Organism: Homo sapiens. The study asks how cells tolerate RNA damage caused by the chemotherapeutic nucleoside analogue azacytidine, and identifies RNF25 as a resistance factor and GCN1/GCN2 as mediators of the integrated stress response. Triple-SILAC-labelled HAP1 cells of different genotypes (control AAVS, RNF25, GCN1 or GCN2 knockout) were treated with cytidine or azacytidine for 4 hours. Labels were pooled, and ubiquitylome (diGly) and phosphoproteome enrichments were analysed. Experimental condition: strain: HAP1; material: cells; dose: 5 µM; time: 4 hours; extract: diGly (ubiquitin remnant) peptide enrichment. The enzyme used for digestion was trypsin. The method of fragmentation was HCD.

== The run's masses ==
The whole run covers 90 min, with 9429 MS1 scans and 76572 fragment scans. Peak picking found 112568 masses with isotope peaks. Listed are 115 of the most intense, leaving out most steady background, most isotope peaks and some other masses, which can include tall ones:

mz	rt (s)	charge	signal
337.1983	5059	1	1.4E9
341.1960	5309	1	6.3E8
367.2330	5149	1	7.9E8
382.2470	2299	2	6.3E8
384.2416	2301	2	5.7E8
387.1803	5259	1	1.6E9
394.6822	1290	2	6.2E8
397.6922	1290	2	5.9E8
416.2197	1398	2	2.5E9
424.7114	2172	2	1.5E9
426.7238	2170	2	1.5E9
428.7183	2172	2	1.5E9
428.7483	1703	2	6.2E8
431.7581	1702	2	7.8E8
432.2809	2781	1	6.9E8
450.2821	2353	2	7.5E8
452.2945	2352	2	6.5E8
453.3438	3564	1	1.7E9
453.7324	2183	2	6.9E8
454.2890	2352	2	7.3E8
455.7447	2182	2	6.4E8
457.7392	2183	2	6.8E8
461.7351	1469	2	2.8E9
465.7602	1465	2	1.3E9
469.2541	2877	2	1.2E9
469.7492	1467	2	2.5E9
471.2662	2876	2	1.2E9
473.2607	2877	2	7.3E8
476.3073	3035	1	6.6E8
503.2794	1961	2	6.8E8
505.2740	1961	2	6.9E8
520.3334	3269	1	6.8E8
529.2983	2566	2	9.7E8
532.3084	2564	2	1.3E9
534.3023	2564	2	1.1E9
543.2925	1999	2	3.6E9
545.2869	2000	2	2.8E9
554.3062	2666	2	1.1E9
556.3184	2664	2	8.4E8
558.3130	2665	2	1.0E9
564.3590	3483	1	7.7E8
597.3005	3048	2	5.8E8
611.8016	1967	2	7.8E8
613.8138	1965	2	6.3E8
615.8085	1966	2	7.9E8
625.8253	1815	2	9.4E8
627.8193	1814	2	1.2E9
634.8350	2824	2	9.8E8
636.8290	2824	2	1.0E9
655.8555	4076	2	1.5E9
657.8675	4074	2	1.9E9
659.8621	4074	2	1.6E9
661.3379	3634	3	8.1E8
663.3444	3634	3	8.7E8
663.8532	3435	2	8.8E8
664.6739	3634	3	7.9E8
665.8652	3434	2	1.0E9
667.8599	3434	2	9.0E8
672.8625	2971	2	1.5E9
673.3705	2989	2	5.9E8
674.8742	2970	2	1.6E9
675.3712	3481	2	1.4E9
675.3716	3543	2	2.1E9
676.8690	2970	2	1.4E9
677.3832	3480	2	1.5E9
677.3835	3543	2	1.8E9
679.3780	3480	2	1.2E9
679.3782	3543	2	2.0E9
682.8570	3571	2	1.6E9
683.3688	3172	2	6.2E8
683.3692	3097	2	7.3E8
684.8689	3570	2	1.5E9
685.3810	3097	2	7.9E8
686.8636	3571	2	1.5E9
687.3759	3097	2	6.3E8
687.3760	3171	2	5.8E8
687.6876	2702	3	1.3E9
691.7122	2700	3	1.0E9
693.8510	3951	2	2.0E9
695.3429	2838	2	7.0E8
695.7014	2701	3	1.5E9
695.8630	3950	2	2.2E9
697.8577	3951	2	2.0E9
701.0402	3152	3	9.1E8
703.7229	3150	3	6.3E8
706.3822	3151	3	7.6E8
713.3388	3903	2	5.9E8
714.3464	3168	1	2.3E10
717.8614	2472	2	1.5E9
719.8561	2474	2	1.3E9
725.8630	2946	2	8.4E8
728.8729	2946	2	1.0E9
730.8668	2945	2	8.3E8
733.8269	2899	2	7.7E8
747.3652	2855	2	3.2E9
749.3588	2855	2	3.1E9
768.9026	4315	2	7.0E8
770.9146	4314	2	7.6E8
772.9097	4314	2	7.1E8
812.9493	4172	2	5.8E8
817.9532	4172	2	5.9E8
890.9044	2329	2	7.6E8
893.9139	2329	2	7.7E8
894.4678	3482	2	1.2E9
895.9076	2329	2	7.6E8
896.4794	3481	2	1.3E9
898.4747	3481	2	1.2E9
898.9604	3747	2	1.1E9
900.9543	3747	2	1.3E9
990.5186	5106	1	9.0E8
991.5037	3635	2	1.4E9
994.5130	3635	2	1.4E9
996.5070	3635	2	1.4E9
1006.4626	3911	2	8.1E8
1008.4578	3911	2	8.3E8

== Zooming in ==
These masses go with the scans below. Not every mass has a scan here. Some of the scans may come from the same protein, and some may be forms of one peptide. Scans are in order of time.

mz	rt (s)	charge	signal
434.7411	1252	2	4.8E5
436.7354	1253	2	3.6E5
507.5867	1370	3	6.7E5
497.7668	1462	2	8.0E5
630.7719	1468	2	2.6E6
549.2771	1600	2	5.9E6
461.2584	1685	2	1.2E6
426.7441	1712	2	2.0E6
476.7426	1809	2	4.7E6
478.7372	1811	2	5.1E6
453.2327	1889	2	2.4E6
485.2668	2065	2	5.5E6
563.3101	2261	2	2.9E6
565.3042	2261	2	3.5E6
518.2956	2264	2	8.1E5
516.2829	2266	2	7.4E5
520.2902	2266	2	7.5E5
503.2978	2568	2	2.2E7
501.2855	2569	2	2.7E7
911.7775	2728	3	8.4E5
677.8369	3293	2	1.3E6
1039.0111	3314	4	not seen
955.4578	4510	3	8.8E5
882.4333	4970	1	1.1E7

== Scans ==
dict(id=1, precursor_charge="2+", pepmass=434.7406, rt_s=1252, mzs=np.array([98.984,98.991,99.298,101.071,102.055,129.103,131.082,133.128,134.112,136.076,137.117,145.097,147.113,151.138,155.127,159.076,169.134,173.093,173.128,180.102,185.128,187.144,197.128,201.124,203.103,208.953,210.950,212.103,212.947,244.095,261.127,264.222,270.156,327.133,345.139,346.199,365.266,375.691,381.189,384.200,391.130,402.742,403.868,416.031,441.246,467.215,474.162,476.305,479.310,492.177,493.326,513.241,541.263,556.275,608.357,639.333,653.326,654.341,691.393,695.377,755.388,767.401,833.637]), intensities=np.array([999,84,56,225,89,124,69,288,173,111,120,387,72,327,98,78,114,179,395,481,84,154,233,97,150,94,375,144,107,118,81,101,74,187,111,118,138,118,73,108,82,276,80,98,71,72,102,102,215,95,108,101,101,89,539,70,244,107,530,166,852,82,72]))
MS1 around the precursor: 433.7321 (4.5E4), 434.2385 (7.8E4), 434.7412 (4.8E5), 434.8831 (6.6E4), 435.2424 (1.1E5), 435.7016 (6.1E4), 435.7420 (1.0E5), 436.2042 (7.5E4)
Annotation: 151.138 y1; 264.222 y2; 365.266 y3; 493.326 y4; 608.357 y5; 755.388 y6; 261.127 b2; 133.128 y1-18; 134.112 y1-17; 476.305 y4-17; 691.393 y6-64; 197.128 b2-64; 541.263 b5-64; 654.341 b6-64; 402.742 precursor-64^2; 327.133 internal-DQT-18; 345.139 internal-DQT; 391.130 internal-M(ox)DQ; 492.177 internal-M(ox)DQT; 101.071 Imm-Q
Candidate: IM(ox)DQTLK(+4)
Estimated probability: 0.99
Source protein: Isoform 3 of Tropomyosin alpha-1 chain (TPM1, P09493-3) (or a close relative)

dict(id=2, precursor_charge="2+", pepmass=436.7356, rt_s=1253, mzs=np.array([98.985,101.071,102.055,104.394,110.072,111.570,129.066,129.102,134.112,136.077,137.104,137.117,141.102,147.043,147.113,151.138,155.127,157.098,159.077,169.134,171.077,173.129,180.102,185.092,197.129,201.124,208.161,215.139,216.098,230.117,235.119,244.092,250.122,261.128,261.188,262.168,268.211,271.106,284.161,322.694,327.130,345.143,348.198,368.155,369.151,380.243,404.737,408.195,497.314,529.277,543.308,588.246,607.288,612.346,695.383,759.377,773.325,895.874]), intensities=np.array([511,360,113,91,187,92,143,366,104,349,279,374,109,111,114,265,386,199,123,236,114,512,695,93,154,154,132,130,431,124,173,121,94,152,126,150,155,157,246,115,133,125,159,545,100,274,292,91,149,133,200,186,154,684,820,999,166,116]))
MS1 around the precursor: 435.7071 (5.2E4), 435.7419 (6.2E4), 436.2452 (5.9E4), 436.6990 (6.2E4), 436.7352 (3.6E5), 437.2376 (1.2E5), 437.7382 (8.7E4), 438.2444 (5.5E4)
Against scan 1, the neutral mass is about 3.99 Da heavier. The peaks in common include that scan's b2. Shifted by that mass: scan 1's y1 to 155.127, y2 to 268.211, y4 to 497.314, y5 to 612.346, y6 to 759.377.
Annotation: 155.127 y1; 268.211 y2; 497.314 y4; 612.346 y5; 759.377 y6; 261.128 b2; 137.117 y1-18; 695.383 y6-64; 197.129 b2-64; 404.737 precursor-64^2; 101.071 Imm-Q
Candidate: IM(ox)DQTLK(+8)
Estimated probability: 0.99
Source protein: Isoform 3 of Tropomyosin alpha-1 chain (TPM1, P09493-3) (or a close relative)

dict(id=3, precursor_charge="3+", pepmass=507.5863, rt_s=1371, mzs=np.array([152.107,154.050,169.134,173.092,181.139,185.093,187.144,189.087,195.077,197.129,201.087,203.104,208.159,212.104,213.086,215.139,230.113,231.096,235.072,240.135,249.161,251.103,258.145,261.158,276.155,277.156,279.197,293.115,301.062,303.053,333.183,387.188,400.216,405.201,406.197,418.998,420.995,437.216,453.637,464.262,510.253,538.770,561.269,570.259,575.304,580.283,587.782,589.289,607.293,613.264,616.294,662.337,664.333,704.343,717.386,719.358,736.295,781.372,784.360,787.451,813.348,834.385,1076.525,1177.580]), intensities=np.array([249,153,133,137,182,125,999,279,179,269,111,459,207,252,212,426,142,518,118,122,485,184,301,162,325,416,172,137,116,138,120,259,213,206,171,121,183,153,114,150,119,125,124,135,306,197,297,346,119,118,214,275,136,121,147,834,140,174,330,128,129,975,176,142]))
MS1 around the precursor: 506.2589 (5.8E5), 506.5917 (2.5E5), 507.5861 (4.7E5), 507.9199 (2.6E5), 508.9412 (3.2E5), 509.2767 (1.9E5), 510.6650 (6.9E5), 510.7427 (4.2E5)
Annotation: 276.155 y2; 405.201 y3; 203.104 y3^2; 575.304 y5; 662.337 y6; 719.358 y7; 834.385 y8; 1076.525 y9; 538.770 y9^2; 1177.580 y10; 589.289 y10^2; 215.139 b2; 258.145 y2-18; 387.188 y3-18; 580.283 y10-18^2; 197.129 b2-18; 187.144 a2; 213.086 internal-TE-18; 231.096 internal-TE
Candidate: LTETK(gg)DGSGLEEK
Estimated probability: 0.99
Source protein: Nuclear autoantigenic sperm protein (NASP, P49321)

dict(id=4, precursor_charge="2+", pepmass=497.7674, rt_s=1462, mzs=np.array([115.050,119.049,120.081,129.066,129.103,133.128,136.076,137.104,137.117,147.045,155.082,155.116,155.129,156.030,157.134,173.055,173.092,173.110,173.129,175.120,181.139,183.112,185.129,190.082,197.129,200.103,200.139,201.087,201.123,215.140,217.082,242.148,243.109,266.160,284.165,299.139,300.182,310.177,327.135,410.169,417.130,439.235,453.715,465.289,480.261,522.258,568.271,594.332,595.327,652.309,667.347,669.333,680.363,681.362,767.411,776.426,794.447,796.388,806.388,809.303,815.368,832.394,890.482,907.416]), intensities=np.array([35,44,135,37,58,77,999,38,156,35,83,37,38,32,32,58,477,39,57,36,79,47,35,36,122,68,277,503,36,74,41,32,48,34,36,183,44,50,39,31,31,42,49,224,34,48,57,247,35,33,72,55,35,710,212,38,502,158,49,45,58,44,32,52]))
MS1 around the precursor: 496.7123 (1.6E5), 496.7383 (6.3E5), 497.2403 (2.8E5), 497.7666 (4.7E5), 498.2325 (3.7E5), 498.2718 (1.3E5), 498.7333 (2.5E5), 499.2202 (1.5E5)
Annotation: 181.139 y1; 465.289 y4; 594.332 y5; 681.362 y6; 794.447 y7; 201.087 b2; 796.388 b8-18; 173.092 a2; 173.129 internal-LS-28; 183.112 internal-LS-18; 201.123 internal-LS; 217.082 internal-SE
Candidate: AELSEGQVR(+6)
Estimated probability: 0.99
Source protein: Isoform 3 of Tropomyosin alpha-1 chain (TPM1, P09493-3) (or a close relative)

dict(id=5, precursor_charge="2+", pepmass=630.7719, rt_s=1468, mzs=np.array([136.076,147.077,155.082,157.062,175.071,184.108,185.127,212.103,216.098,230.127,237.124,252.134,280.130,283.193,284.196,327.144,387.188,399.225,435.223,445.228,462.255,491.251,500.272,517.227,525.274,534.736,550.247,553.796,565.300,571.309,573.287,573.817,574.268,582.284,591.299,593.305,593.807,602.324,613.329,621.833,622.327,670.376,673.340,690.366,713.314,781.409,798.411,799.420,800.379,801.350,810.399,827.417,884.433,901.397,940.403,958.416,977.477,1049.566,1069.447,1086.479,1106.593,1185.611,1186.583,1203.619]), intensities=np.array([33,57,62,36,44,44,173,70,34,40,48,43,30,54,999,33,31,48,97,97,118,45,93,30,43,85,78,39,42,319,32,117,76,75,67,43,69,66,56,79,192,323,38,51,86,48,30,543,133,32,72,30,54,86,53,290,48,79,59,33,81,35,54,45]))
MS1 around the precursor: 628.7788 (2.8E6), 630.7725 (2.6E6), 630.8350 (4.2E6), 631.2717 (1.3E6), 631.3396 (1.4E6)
Annotation: 185.127 y1; 435.223 y3; 550.247 y4; 713.314 y5; 901.397 y7; 958.416 y8; 1086.479 y9; 175.071 b2; 940.403 y8-18; 1069.447 y9-17; 534.736 y9-18^2; 157.062 b2-18; 147.077 a2; 136.076 Imm-Y
Candidate: SSQGTSYDSYR(+10)
Estimated probability: 0.99
Source protein: Gem-associated protein 4 (GEMIN4, P57678)

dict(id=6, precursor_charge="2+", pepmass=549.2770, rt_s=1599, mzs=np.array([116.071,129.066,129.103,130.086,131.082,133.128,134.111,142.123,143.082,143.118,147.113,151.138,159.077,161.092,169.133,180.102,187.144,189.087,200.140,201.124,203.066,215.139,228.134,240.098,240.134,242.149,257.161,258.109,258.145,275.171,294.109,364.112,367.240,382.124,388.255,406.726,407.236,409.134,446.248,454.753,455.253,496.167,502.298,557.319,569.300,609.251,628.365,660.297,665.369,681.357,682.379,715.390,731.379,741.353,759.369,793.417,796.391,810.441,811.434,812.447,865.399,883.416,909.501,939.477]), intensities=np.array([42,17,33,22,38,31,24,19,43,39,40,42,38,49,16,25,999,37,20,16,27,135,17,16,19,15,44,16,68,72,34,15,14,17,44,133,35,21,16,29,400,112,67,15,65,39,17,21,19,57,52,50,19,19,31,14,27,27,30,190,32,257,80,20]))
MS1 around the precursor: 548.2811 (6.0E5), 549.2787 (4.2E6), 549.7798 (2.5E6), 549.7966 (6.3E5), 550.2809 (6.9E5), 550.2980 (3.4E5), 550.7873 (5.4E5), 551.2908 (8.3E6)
Annotation: 367.240 y3; 569.300 y5; 682.379 y6; 810.441 y7; 939.477 y8; 159.077 b2; 793.417 y7-17; 131.082 a2
Candidate: SAEQISDSVR(+6)
Estimated probability: 0.55
Source protein: Protein SCO2 homolog, mitochondrial (SCO2, O43819), if the peptide is right

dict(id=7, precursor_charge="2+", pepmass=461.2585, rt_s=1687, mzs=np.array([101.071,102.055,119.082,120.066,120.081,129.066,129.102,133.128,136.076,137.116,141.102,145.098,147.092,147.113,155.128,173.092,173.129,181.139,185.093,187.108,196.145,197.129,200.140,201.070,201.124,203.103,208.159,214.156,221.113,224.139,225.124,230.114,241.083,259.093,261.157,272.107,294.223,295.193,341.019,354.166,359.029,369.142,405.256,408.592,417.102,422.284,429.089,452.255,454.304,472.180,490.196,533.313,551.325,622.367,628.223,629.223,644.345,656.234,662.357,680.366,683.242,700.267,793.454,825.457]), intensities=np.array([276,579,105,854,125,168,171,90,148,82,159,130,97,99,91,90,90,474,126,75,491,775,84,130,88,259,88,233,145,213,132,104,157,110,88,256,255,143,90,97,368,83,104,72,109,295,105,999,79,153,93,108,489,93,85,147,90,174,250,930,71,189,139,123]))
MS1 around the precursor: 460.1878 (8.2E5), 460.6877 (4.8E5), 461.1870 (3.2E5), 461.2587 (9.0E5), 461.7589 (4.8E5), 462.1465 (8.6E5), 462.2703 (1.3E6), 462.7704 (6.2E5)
Annotation: 181.139 y1; 294.223 y2; 422.284 y3; 551.325 y4; 680.366 y5; 793.454 y6; 405.256 y3-17; 533.313 y4-18; 662.357 y5-18; 224.139 b2-18; 225.124 b2-17; 354.166 b3-17; 101.071 a1; 214.156 a2; 452.255 precursor-18^2; 102.055 Imm-E
Candidate: QLEEQLR(+6)
Estimated probability: 0.99
Source protein: Isoform 3 of Tropomyosin alpha-1 chain (TPM1, P09493-3) (or a close relative)

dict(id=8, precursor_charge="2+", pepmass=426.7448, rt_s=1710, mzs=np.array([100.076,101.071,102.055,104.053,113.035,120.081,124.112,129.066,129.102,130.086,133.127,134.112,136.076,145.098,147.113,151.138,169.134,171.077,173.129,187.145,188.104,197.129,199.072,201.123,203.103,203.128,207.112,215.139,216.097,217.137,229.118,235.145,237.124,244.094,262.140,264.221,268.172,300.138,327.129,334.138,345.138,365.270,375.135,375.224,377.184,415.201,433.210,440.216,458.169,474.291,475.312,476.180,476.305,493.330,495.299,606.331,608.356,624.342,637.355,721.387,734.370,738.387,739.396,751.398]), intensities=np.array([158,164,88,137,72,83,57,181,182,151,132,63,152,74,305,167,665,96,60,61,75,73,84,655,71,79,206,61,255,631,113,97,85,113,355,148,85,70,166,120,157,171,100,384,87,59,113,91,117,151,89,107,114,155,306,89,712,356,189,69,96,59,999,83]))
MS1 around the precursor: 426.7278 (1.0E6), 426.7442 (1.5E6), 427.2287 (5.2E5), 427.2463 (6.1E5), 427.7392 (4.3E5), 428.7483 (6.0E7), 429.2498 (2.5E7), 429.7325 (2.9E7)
Against scan 1, this peptide measures about 15.99 Da lighter. Recurring here: scan 1's y1, y2, y3, y4 and y5. Shifted by that mass: scan 1's y6 to 739.396.
Annotation: 151.138 y1; 264.221 y2; 365.270 y3; 493.330 y4; 608.356 y5; 739.396 y6; 133.127 y1-18; 134.112 y1-17; 476.305 y4-17; 721.387 y6-18; 217.137 a2; 327.129 internal-DQT-18; 345.138 internal-DQT; 375.135 internal-MDQ; 476.180 internal-MDQT; 101.071 Imm-Q; 104.053 Imm-M
Candidate: IMDQTLK(+4)
Estimated probability: 0.99
Source protein: Isoform 3 of Tropomyosin alpha-1 chain (TPM1, P09493-3) (or a close relative)

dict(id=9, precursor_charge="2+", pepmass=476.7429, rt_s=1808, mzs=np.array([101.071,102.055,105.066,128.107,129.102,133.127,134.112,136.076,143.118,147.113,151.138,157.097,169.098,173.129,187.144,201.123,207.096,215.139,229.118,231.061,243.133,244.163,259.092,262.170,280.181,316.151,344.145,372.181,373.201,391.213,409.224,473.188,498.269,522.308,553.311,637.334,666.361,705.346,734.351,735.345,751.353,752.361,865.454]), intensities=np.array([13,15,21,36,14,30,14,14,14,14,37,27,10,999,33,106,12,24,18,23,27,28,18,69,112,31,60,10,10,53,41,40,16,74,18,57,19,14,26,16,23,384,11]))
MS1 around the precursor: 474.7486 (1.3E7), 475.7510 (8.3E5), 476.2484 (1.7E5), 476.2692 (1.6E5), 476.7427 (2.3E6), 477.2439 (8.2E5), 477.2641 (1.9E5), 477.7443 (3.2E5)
Annotation: 151.138 y1; 280.181 y2; 409.224 y3; 522.308 y4; 637.334 y5; 752.361 y6; 201.123 b2; 316.151 b3; 133.127 y1-18; 134.112 y1-17; 262.170 y2-18; 391.213 y3-18; 734.351 y6-18; 173.129 a2; 215.139 internal-LE-28; 229.118 internal-ID; 231.061 internal-DD; 243.133 internal-LE; 259.092 internal-EE; 344.145 internal-IDD; 473.188 internal-DDLE; 102.055 Imm-E
Candidate: SIDDLEEK(+4)
Estimated probability: 0.99
Source protein: Isoform 3 of Tropomyosin alpha-1 chain (TPM1, P09493-3) (or a close relative)

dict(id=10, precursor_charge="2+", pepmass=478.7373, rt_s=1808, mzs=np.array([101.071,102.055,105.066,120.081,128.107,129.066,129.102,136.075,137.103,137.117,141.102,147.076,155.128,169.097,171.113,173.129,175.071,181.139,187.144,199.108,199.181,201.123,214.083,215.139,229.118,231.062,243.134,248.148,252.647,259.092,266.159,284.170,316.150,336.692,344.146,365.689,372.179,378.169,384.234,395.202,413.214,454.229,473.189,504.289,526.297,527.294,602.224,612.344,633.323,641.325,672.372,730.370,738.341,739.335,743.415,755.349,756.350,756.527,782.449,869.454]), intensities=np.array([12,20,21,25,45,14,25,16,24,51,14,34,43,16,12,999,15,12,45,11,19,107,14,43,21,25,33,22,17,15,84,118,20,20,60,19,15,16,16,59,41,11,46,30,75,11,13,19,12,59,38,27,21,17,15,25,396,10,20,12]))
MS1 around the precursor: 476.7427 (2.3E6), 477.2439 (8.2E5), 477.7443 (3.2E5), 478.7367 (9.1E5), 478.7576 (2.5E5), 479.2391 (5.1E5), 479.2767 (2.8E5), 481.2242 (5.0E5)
Against scan 9, the neutral mass is about 3.99 Da heavier. Recurring here: scan 9's b2 and b3. Moved by the same mass: that scan's y1 to 155.128, y2 to 284.170, y3 to 413.214, y4 to 526.297, y5 to 641.325.
Annotation: 155.128 y1; 284.170 y2; 413.214 y3; 526.297 y4; 641.325 y5; 756.350 y6; 201.123 b2; 316.150 b3; 137.117 y1-18; 266.159 y2-18; 395.202 y3-18; 738.341 y6-18; 173.129 a2; 215.139 internal-LE-28; 229.118 internal-ID; 231.062 internal-DD; 243.134 internal-LE; 259.092 internal-EE; 344.146 internal-IDD; 372.179 internal-LEE; 473.189 internal-DDLE; 102.055 Imm-E
Candidate: SIDDLEEK(+8)
Estimated probability: 0.99
Source protein: Isoform 3 of Tropomyosin alpha-1 chain (TPM1, P09493-3) (or a close relative)

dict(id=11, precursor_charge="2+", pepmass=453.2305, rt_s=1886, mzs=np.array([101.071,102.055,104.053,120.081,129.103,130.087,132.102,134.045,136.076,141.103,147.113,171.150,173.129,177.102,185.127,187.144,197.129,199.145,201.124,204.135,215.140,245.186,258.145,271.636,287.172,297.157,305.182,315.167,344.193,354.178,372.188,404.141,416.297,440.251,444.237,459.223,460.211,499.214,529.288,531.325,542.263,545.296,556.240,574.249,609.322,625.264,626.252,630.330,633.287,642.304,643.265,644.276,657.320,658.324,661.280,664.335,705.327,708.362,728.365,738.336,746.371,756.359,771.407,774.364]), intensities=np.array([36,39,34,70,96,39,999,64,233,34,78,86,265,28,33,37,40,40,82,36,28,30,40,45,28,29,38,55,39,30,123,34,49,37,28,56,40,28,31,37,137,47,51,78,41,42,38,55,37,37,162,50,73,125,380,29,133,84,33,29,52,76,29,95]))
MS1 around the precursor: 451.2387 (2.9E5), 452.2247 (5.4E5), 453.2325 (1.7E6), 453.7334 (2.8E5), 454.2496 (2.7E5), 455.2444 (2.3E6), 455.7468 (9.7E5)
Annotation: 132.102 y1; 245.186 y2; 372.188 b2; 459.223 b3; 574.249 b4; 661.280 b5; 774.364 b6; 354.178 b2-18; 556.240 b4-18; 643.265 b5-18; 756.359 b6-18; 344.193 a2; 633.287 a5; 746.371 a6; 173.129 internal-SI-28; 201.124 internal-SI; 102.055 Imm-E
Candidate: K(gg)ESDSII
Estimated probability: 0.98
Source protein: Monocarboxylate transporter 10 (SLC16A10, Q8TF71)

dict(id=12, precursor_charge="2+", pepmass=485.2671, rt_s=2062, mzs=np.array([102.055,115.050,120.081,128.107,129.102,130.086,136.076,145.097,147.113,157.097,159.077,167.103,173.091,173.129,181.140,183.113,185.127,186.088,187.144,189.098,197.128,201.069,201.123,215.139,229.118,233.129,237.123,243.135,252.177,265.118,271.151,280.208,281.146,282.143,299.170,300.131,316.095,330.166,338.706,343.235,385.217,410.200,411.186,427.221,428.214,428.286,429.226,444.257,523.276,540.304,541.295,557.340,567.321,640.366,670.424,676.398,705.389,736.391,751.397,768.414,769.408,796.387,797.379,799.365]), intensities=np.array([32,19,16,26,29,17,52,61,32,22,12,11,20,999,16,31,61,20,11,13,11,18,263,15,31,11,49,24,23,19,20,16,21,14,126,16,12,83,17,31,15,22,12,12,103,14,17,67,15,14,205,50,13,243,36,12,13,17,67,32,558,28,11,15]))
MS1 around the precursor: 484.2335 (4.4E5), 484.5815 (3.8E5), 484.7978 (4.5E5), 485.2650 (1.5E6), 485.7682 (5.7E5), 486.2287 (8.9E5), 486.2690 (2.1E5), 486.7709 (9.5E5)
Annotation: 185.127 y1; 299.170 y2; 428.214 y3; 541.295 y4; 271.151 y4^2; 640.366 y5; 769.408 y6; 201.123 b2; 330.166 b3; 282.143 y2-17; 410.200 y3-18; 411.186 y3-17; 751.397 y6-18; 183.113 b2-18; 173.129 a2; 215.139 internal-IE-28; 229.118 internal-EV; 243.135 internal-IE; 102.055 Imm-E
Candidate: SIEVIENR(+10)
Estimated probability: 0.99
Source protein: Nuclear autoantigenic sperm protein (NASP, P49321)

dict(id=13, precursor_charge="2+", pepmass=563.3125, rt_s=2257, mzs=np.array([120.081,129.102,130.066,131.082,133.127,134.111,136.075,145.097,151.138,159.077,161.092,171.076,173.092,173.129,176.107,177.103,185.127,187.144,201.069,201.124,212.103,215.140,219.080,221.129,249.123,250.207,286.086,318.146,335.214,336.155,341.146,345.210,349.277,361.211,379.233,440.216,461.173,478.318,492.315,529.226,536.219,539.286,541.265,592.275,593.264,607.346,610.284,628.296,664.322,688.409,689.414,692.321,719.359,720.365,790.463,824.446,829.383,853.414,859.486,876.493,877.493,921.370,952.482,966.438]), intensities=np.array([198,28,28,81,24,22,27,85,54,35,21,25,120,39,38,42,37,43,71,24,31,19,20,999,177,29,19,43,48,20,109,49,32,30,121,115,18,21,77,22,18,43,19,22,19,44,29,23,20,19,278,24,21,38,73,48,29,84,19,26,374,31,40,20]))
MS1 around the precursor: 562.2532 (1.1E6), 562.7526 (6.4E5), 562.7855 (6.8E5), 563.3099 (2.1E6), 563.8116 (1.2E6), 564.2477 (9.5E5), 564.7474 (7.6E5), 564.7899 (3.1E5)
Annotation: 151.138 y1; 250.207 y2; 349.277 y3; 478.318 y4; 689.414 y6; 345.210 y6^2; 790.463 y7; 877.493 y8; 249.123 b2; 336.155 b3; 133.127 y1-18; 134.111 y1-17; 859.486 y8-18; 318.146 b3-18; 221.129 a2; 212.103 internal-PN; 341.146 internal-PNE; 440.216 internal-PNEV; 539.286 internal-PNEVV; 120.081 Imm-F
Candidate: TFSTPNEVVK(+4)
Estimated probability: 0.99
Source protein: Zinc finger and BTB domain-containing protein 2 (ZBTB2, Q8N680)

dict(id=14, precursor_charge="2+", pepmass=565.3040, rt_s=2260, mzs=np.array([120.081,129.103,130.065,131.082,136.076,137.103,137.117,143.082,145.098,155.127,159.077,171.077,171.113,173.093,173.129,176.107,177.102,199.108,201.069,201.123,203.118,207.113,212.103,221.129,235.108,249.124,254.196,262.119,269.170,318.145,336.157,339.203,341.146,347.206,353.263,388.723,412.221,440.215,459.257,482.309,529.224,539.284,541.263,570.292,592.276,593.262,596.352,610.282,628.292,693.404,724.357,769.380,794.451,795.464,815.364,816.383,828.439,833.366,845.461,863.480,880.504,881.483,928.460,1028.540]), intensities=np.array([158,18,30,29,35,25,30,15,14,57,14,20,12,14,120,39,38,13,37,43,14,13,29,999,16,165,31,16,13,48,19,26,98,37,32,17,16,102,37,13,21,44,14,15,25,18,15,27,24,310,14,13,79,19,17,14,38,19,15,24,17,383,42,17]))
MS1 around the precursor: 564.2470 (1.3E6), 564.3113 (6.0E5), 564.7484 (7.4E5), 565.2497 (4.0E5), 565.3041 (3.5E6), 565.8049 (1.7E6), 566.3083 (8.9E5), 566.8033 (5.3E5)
Compared with scan 13, the neutral mass is about 3.98 Da heavier. Shared peaks include scan 13's b2 and b3. Shifted by that mass: that scan's y1 to 155.127, y2 to 254.196, y3 to 353.263, y4 to 482.309, y6 to 693.404.
Annotation: 155.127 y1; 254.196 y2; 353.263 y3; 482.309 y4; 596.352 y5; 693.404 y6; 347.206 y6^2; 794.451 y7; 881.483 y8; 249.124 b2; 336.157 b3; 137.117 y1-18; 388.723 y7-18^2; 863.480 y8-18; 318.145 b3-18; 221.129 a2; 171.113 internal-TP-28; 199.108 internal-TP; 207.113 internal-FS-28; 212.103 internal-PN; 235.108 internal-FS; 341.146 internal-PNE; 440.215 internal-PNEV; 539.284 internal-PNEVV; 120.081 Imm-F
Candidate: TFSTPNEVVK(+8)
Estimated probability: 0.99
Source protein: Zinc finger and BTB domain-containing protein 2 (ZBTB2, Q8N680)

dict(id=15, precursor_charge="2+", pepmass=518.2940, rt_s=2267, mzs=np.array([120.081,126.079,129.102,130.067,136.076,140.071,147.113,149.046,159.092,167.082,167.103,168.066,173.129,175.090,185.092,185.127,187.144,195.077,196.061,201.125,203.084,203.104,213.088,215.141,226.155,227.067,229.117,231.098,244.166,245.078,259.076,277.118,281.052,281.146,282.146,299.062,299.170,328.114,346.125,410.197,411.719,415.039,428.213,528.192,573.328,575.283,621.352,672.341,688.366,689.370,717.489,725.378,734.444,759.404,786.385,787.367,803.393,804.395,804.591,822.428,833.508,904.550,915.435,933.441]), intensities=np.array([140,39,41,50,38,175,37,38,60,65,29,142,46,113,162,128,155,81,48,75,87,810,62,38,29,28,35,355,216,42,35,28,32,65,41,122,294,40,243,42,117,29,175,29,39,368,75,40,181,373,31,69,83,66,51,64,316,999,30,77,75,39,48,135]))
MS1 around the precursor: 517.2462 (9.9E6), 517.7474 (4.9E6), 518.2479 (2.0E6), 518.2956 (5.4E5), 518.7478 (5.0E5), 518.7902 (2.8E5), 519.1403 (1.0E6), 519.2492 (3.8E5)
Annotation: 621.352 y5; 734.444 y6; 833.508 y7; 904.550 y8; 203.084 b2; 786.385 b7; 175.090 a2
Candidate: MAVLNEQVK(+4)
Estimated probability: 0.55
Source protein: Nuclear autoantigenic sperm protein (NASP, P49321), if the peptide is right

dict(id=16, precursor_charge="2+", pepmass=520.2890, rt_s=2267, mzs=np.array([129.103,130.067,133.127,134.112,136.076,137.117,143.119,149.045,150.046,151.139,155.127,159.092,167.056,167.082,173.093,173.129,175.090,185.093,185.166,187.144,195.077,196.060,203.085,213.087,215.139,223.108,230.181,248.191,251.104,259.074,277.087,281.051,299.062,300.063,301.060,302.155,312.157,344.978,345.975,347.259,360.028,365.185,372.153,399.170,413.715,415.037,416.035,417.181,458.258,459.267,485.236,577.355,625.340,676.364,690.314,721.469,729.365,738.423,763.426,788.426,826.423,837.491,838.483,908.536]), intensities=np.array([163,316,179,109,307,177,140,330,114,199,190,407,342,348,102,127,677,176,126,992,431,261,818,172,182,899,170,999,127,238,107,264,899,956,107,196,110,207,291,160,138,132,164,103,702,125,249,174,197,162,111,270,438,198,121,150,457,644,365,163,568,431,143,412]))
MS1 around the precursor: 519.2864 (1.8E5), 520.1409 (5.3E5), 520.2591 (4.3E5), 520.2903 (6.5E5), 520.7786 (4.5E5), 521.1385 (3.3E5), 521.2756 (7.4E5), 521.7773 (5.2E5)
Annotation: 155.127 y1; 625.340 y5; 738.423 y6; 837.491 y7; 908.536 y8; 203.085 b2; 302.155 b3; 137.117 y1-18; 175.090 a2
Candidate: MAVLNEQVK(+8)
Estimated probability: 0.99
Source protein: Nuclear autoantigenic sperm protein (NASP, P49321)

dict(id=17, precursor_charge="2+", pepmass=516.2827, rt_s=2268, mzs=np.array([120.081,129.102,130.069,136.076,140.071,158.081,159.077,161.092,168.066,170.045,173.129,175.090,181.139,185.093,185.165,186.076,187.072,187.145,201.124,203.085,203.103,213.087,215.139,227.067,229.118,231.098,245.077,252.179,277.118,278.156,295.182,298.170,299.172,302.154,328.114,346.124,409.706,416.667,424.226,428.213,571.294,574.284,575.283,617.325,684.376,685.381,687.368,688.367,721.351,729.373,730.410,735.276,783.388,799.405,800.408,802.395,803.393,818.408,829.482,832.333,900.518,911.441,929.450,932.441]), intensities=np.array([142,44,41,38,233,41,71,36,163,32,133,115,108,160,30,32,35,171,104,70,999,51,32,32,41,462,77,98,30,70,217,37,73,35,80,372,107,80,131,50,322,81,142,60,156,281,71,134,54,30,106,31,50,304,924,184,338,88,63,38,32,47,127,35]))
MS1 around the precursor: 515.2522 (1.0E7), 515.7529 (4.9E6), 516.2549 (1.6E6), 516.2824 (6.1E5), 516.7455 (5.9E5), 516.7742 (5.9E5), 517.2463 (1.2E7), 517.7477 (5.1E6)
Compared with scan 16, this peptide measures about 8.01 Da lighter. The peaks in common include scan 16's b2 and b3. Shifted by that mass: scan 16's y5 to 617.325, y6 to 730.410, y7 to 829.482, y8 to 900.518.
Annotation: 617.325 y5; 730.410 y6; 829.482 y7; 900.518 y8; 203.085 b2; 302.154 b3; 129.102 y1-18; 175.090 a2
Candidate: MAVLNEQVK
Estimated probability: 0.90
Source protein: Nuclear autoantigenic sperm protein (NASP, P49321)

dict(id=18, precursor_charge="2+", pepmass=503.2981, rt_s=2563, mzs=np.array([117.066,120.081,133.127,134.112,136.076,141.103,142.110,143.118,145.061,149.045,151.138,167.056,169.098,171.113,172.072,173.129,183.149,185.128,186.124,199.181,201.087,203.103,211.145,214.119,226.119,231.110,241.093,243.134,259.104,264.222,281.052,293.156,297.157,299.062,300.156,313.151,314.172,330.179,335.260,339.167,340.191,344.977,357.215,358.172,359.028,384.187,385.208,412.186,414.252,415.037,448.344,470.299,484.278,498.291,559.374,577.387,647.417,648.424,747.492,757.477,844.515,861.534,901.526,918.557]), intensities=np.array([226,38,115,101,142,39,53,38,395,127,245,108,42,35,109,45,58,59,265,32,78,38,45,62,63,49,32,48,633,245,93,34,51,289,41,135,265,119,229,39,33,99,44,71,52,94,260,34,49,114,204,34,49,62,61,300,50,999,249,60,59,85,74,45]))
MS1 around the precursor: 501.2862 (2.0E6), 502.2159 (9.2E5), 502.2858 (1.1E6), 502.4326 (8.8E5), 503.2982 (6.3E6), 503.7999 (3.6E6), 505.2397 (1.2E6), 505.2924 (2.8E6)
Annotation: 151.138 y1; 264.222 y2; 335.260 y3; 448.344 y4; 577.387 y5; 648.424 y6; 747.492 y7; 861.534 y8; 918.557 y9; 145.061 b2; 259.104 b3; 358.172 b4; 133.127 y1-18; 134.112 y1-17; 559.374 y5-18; 844.515 y8-17; 901.526 y9-17; 241.093 b3-18; 412.186 b5-17; 117.066 a2; 231.110 a3; 330.179 a4; 143.118 internal-VA-28; 171.113 internal-VA; 172.072 internal-GN; 185.128 internal-LA; 186.124 internal-NV-28; 201.087 internal-AE; 214.119 internal-NV; 243.134 internal-EL; 300.156 internal-VAE; 314.172 internal-AEL; 385.208 internal-AELA
Candidate: SGNVAELALK(+4)
Estimated probability: 0.99
Source protein: Nuclear autoantigenic sperm protein (NASP, P49321)

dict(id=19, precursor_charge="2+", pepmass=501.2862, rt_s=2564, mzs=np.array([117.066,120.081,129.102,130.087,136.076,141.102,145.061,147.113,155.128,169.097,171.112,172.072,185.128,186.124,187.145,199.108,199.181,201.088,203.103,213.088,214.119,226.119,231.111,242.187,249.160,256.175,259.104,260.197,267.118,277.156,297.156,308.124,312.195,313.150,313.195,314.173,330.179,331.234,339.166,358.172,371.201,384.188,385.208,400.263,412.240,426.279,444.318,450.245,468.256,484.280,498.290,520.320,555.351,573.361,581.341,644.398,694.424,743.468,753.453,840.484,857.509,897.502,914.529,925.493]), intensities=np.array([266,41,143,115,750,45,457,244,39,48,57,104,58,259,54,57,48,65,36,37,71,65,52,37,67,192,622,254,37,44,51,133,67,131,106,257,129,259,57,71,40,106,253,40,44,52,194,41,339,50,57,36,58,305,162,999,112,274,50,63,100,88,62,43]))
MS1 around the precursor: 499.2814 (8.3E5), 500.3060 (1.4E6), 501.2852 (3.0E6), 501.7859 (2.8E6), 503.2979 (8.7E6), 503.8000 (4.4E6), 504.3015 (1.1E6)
Compared with scan 18, the neutral mass is about 4.02 Da lighter. The peaks in common include scan 18's b2, b3 and b4. Moved by the same mass: scan 18's y1 to 147.113, y2 to 260.197, y3 to 331.234, y4 to 444.318, y5 to 573.361.
Annotation: 147.113 y1; 260.197 y2; 331.234 y3; 444.318 y4; 573.361 y5; 644.398 y6; 743.468 y7; 857.509 y8; 914.529 y9; 145.061 b2; 259.104 b3; 358.172 b4; 129.102 y1-18; 130.087 y1-17; 242.187 y2-18; 555.351 y5-18; 840.484 y8-17; 897.502 y9-17; 117.066 a2; 231.111 a3; 330.179 a4; 171.112 internal-VA; 172.072 internal-GN; 185.128 internal-LA; 186.124 internal-NV-28; 201.088 internal-AE; 214.119 internal-NV; 314.173 internal-AEL; 385.208 internal-AELA
Candidate: SGNVAELALK
Estimated probability: 0.99
Source protein: Nuclear autoantigenic sperm protein (NASP, P49321)

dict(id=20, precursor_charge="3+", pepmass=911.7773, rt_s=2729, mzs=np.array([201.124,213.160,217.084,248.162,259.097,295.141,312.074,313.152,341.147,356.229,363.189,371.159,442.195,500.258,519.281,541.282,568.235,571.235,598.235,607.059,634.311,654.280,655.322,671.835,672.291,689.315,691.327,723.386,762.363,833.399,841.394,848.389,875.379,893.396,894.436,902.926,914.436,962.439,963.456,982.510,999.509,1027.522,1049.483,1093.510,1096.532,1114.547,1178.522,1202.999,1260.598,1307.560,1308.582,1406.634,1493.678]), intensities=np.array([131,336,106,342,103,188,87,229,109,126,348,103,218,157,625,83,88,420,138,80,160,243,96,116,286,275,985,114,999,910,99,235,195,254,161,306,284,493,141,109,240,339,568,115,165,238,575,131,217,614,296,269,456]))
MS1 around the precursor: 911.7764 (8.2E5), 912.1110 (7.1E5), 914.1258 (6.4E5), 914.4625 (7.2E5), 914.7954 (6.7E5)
Annotation: 248.162 y2; 363.189 y3; 519.281 y5; 634.311 y6; 691.327 y7; 762.363 y8; 833.399 y9; 962.439 y10; 1049.483 y11; 1178.522 y12; 1307.560 y13; 654.280 y13^2; 1406.634 y14; 1493.678 y15; 1260.598 y23^2; 213.160 b2; 201.124 internal-LS; 217.084 internal-ES; 295.141 internal-PSQ-18; 313.152 internal-PSQ; 356.229 internal-K(gg)L; 442.195 internal-PSQE; 571.235 internal-PSQEE
Candidate: LVPSQEETK(gg)LSVEESEAAGDGVDTK as its M+1 isotope
Estimated probability: 0.98
Source protein: Nuclear autoantigenic sperm protein (NASP, P49321)

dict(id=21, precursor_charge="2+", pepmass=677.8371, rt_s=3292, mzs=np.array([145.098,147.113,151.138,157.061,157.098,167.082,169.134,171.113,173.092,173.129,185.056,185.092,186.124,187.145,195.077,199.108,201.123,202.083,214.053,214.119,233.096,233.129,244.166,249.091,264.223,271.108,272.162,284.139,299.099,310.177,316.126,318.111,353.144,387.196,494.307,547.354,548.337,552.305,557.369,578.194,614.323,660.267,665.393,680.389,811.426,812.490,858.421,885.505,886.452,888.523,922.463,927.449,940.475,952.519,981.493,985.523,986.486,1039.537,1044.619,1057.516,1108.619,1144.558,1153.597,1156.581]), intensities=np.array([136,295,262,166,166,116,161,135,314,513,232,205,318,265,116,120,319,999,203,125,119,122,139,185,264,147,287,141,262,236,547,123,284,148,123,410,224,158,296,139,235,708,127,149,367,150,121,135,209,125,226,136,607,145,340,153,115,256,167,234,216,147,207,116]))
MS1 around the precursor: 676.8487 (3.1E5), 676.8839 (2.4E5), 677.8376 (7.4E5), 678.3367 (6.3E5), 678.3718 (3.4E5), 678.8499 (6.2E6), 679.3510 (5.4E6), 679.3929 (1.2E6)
Annotation: 858.421 y6; 986.486 y7; 1057.516 y8; 1156.581 y9; 199.108 b2; 171.113 a2
Candidate: TPVAQLDC[+125.0477]LNR
Estimated probability: 0.90
Source protein: Transducin-like enhancer protein 2 (TLE2, Q04725)

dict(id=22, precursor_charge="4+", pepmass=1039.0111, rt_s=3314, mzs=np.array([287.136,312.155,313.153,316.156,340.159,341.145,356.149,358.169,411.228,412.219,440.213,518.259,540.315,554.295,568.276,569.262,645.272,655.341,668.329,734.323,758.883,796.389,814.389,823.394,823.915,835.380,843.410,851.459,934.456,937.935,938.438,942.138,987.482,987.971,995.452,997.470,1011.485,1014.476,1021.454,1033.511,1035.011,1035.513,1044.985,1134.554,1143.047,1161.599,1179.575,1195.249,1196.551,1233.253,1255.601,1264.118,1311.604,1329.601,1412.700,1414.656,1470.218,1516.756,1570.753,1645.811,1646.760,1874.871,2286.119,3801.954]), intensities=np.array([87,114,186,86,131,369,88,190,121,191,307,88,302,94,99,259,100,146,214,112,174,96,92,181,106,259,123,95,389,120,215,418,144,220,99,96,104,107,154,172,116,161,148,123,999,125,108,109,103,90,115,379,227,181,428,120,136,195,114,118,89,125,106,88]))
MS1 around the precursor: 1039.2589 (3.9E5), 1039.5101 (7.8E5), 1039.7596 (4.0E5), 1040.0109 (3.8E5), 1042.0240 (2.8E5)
Annotation: 518.259 y5; 734.323 y7; 835.380 y8; 934.456 y9; 1033.511 y10; 1161.599 y11; 1516.756 y14; 758.883 y14^2; 1645.811 y15; 823.394 y15^2; 1874.871 y18; 937.935 y18^2; 987.482 y19^2; 1044.985 y20^2; 1143.047 y22^2; 1264.118 y23^2; 1412.700 y26^2; 942.138 y26^3; 1470.218 y27^2; 287.136 b3; 358.169 b4; 814.389 b8; 1014.476 b10; 1329.601 b13; 1255.601 y23-17^2; 340.159 b4-18; 341.145 b4-17; 440.213 b5-17; 568.276 b6-18; 569.262 b6-17; 668.329 b7-17; 796.389 b8-18; 1311.604 b13-18; 312.155 internal-PVD; 356.149 internal-EPE; 411.228 internal-PVDV; 540.315 internal-PTVK(gg); 554.295 internal-K(gg)PVD; 938.438 y18^2 iso1
Candidate: QGTAVEVEAESLDPTVK(gg)PVDVGGDEPEEKVVTSENEAGK
Estimated probability: 0.99
Source protein: Nuclear autoantigenic sperm protein (NASP, P49321)

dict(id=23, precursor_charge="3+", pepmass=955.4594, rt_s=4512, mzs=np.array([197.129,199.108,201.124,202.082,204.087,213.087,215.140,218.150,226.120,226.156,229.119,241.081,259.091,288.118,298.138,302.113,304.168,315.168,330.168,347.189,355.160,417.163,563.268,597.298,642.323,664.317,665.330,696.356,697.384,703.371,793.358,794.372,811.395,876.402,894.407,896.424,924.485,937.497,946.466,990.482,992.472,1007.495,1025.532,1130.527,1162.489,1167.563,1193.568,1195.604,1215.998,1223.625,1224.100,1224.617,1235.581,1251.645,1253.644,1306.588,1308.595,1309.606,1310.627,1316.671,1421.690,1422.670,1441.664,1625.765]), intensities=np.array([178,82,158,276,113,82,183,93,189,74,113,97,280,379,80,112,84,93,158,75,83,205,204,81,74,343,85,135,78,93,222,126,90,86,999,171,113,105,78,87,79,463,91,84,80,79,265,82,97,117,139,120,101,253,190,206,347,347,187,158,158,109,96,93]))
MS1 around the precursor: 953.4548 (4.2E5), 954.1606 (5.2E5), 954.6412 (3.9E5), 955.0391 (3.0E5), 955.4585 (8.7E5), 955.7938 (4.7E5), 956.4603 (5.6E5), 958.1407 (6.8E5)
Annotation: 218.150 y2; 347.189 y3; 563.268 y5; 664.317 y6; 793.358 y7; 894.407 y8; 1007.495 y9; 1193.568 y10; 597.298 y10^2; 1308.595 y11; 1421.690 y12; 288.118 b3; 417.163 b4; 1441.664 b12; 201.124 y2-17; 330.168 y3-17; 876.402 y8-18; 197.129 internal-LT-18; 215.140 internal-LT; 226.120 internal-PQ; 229.119 internal-DL; 241.081 internal-EE-18; 259.091 internal-EE; 302.113 internal-DW; 355.160 internal-EPQ; 811.395 internal-PQEK(gg)VD; 1309.606 y11 iso1
Candidate: SAEEPQEK(gg)VDLTLDWLTETSEEAK as its M+2 isotope
Estimated probability: 0.98
Source protein: Nuclear autoantigenic sperm protein (NASP, P49321)

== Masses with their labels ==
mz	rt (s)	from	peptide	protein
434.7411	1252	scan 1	IM(ox)DQTLK(+4)	TPM1 (or a close relative)
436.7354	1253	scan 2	IM(ox)DQTLK(+8)	TPM1 (or a close relative)
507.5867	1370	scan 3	LTETK(gg)DGSGLEEK	NASP
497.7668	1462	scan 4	AELSEGQVR(+6)	TPM1 (or a close relative)
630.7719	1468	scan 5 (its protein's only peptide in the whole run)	SSQGTSYDSYR(+10)	GEMIN4 (rests on one peptide)
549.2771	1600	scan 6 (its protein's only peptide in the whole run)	SAEQISDSVR(+6) (uncertain)	SCO2, if the peptide is right (rests on one peptide)
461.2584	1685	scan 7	QLEEQLR(+6)	TPM1 (or a close relative)
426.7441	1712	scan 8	IMDQTLK(+4)	TPM1 (or a close relative)
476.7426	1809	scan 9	SIDDLEEK(+4)	TPM1 (or a close relative)
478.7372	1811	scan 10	SIDDLEEK(+8)	TPM1 (or a close relative)
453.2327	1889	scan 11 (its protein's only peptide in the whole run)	K(gg)ESDSII	SLC16A10 (rests on one peptide)
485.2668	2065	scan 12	SIEVIENR(+10)	NASP
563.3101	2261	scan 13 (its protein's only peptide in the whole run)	TFSTPNEVVK(+4)	ZBTB2 (rests on one peptide)
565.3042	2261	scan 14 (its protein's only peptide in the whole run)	TFSTPNEVVK(+8)	ZBTB2 (rests on one peptide)
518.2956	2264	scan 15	MAVLNEQVK(+4) (uncertain)	NASP, if the peptide is right
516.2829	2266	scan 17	MAVLNEQVK	NASP
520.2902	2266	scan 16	MAVLNEQVK(+8)	NASP
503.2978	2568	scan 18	SGNVAELALK(+4)	NASP
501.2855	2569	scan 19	SGNVAELALK	NASP
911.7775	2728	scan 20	LVPSQEETK(gg)LSVEESEAAGDGVDTK as its M+1 isotope	NASP
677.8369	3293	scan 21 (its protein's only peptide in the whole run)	TPVAQLDC[+125.0477]LNR	TLE2 (rests on one peptide)
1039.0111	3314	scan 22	QGTAVEVEAESLDPTVK(gg)PVDVGGDEPEEKVVTSENEAGK	NASP
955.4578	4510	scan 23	SAEEPQEK(gg)VDLTLDWLTETSEEAK as its M+2 isotope	NASP
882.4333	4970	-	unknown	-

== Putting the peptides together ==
- Scans 1, 2, 4, 7, 8, 9 and 10: 4 peptides of Isoform 3 of Tropomyosin alpha-1 chain (TPM1, P09493-3). These scans cover residues 183-205 and 252-259 of its 284 residues. Each could also come from a close relative.
- Scans 3, 12, 16, 17, 18, 19, 20, 22 and 23: 7 peptides of Nuclear autoantigenic sperm protein (NASP, P49321). These scans cover residues 191-214, 289-327, 401-413, 418-442, 610-626 and 662-671 of its 788 residues. Scan 15 may belong here too.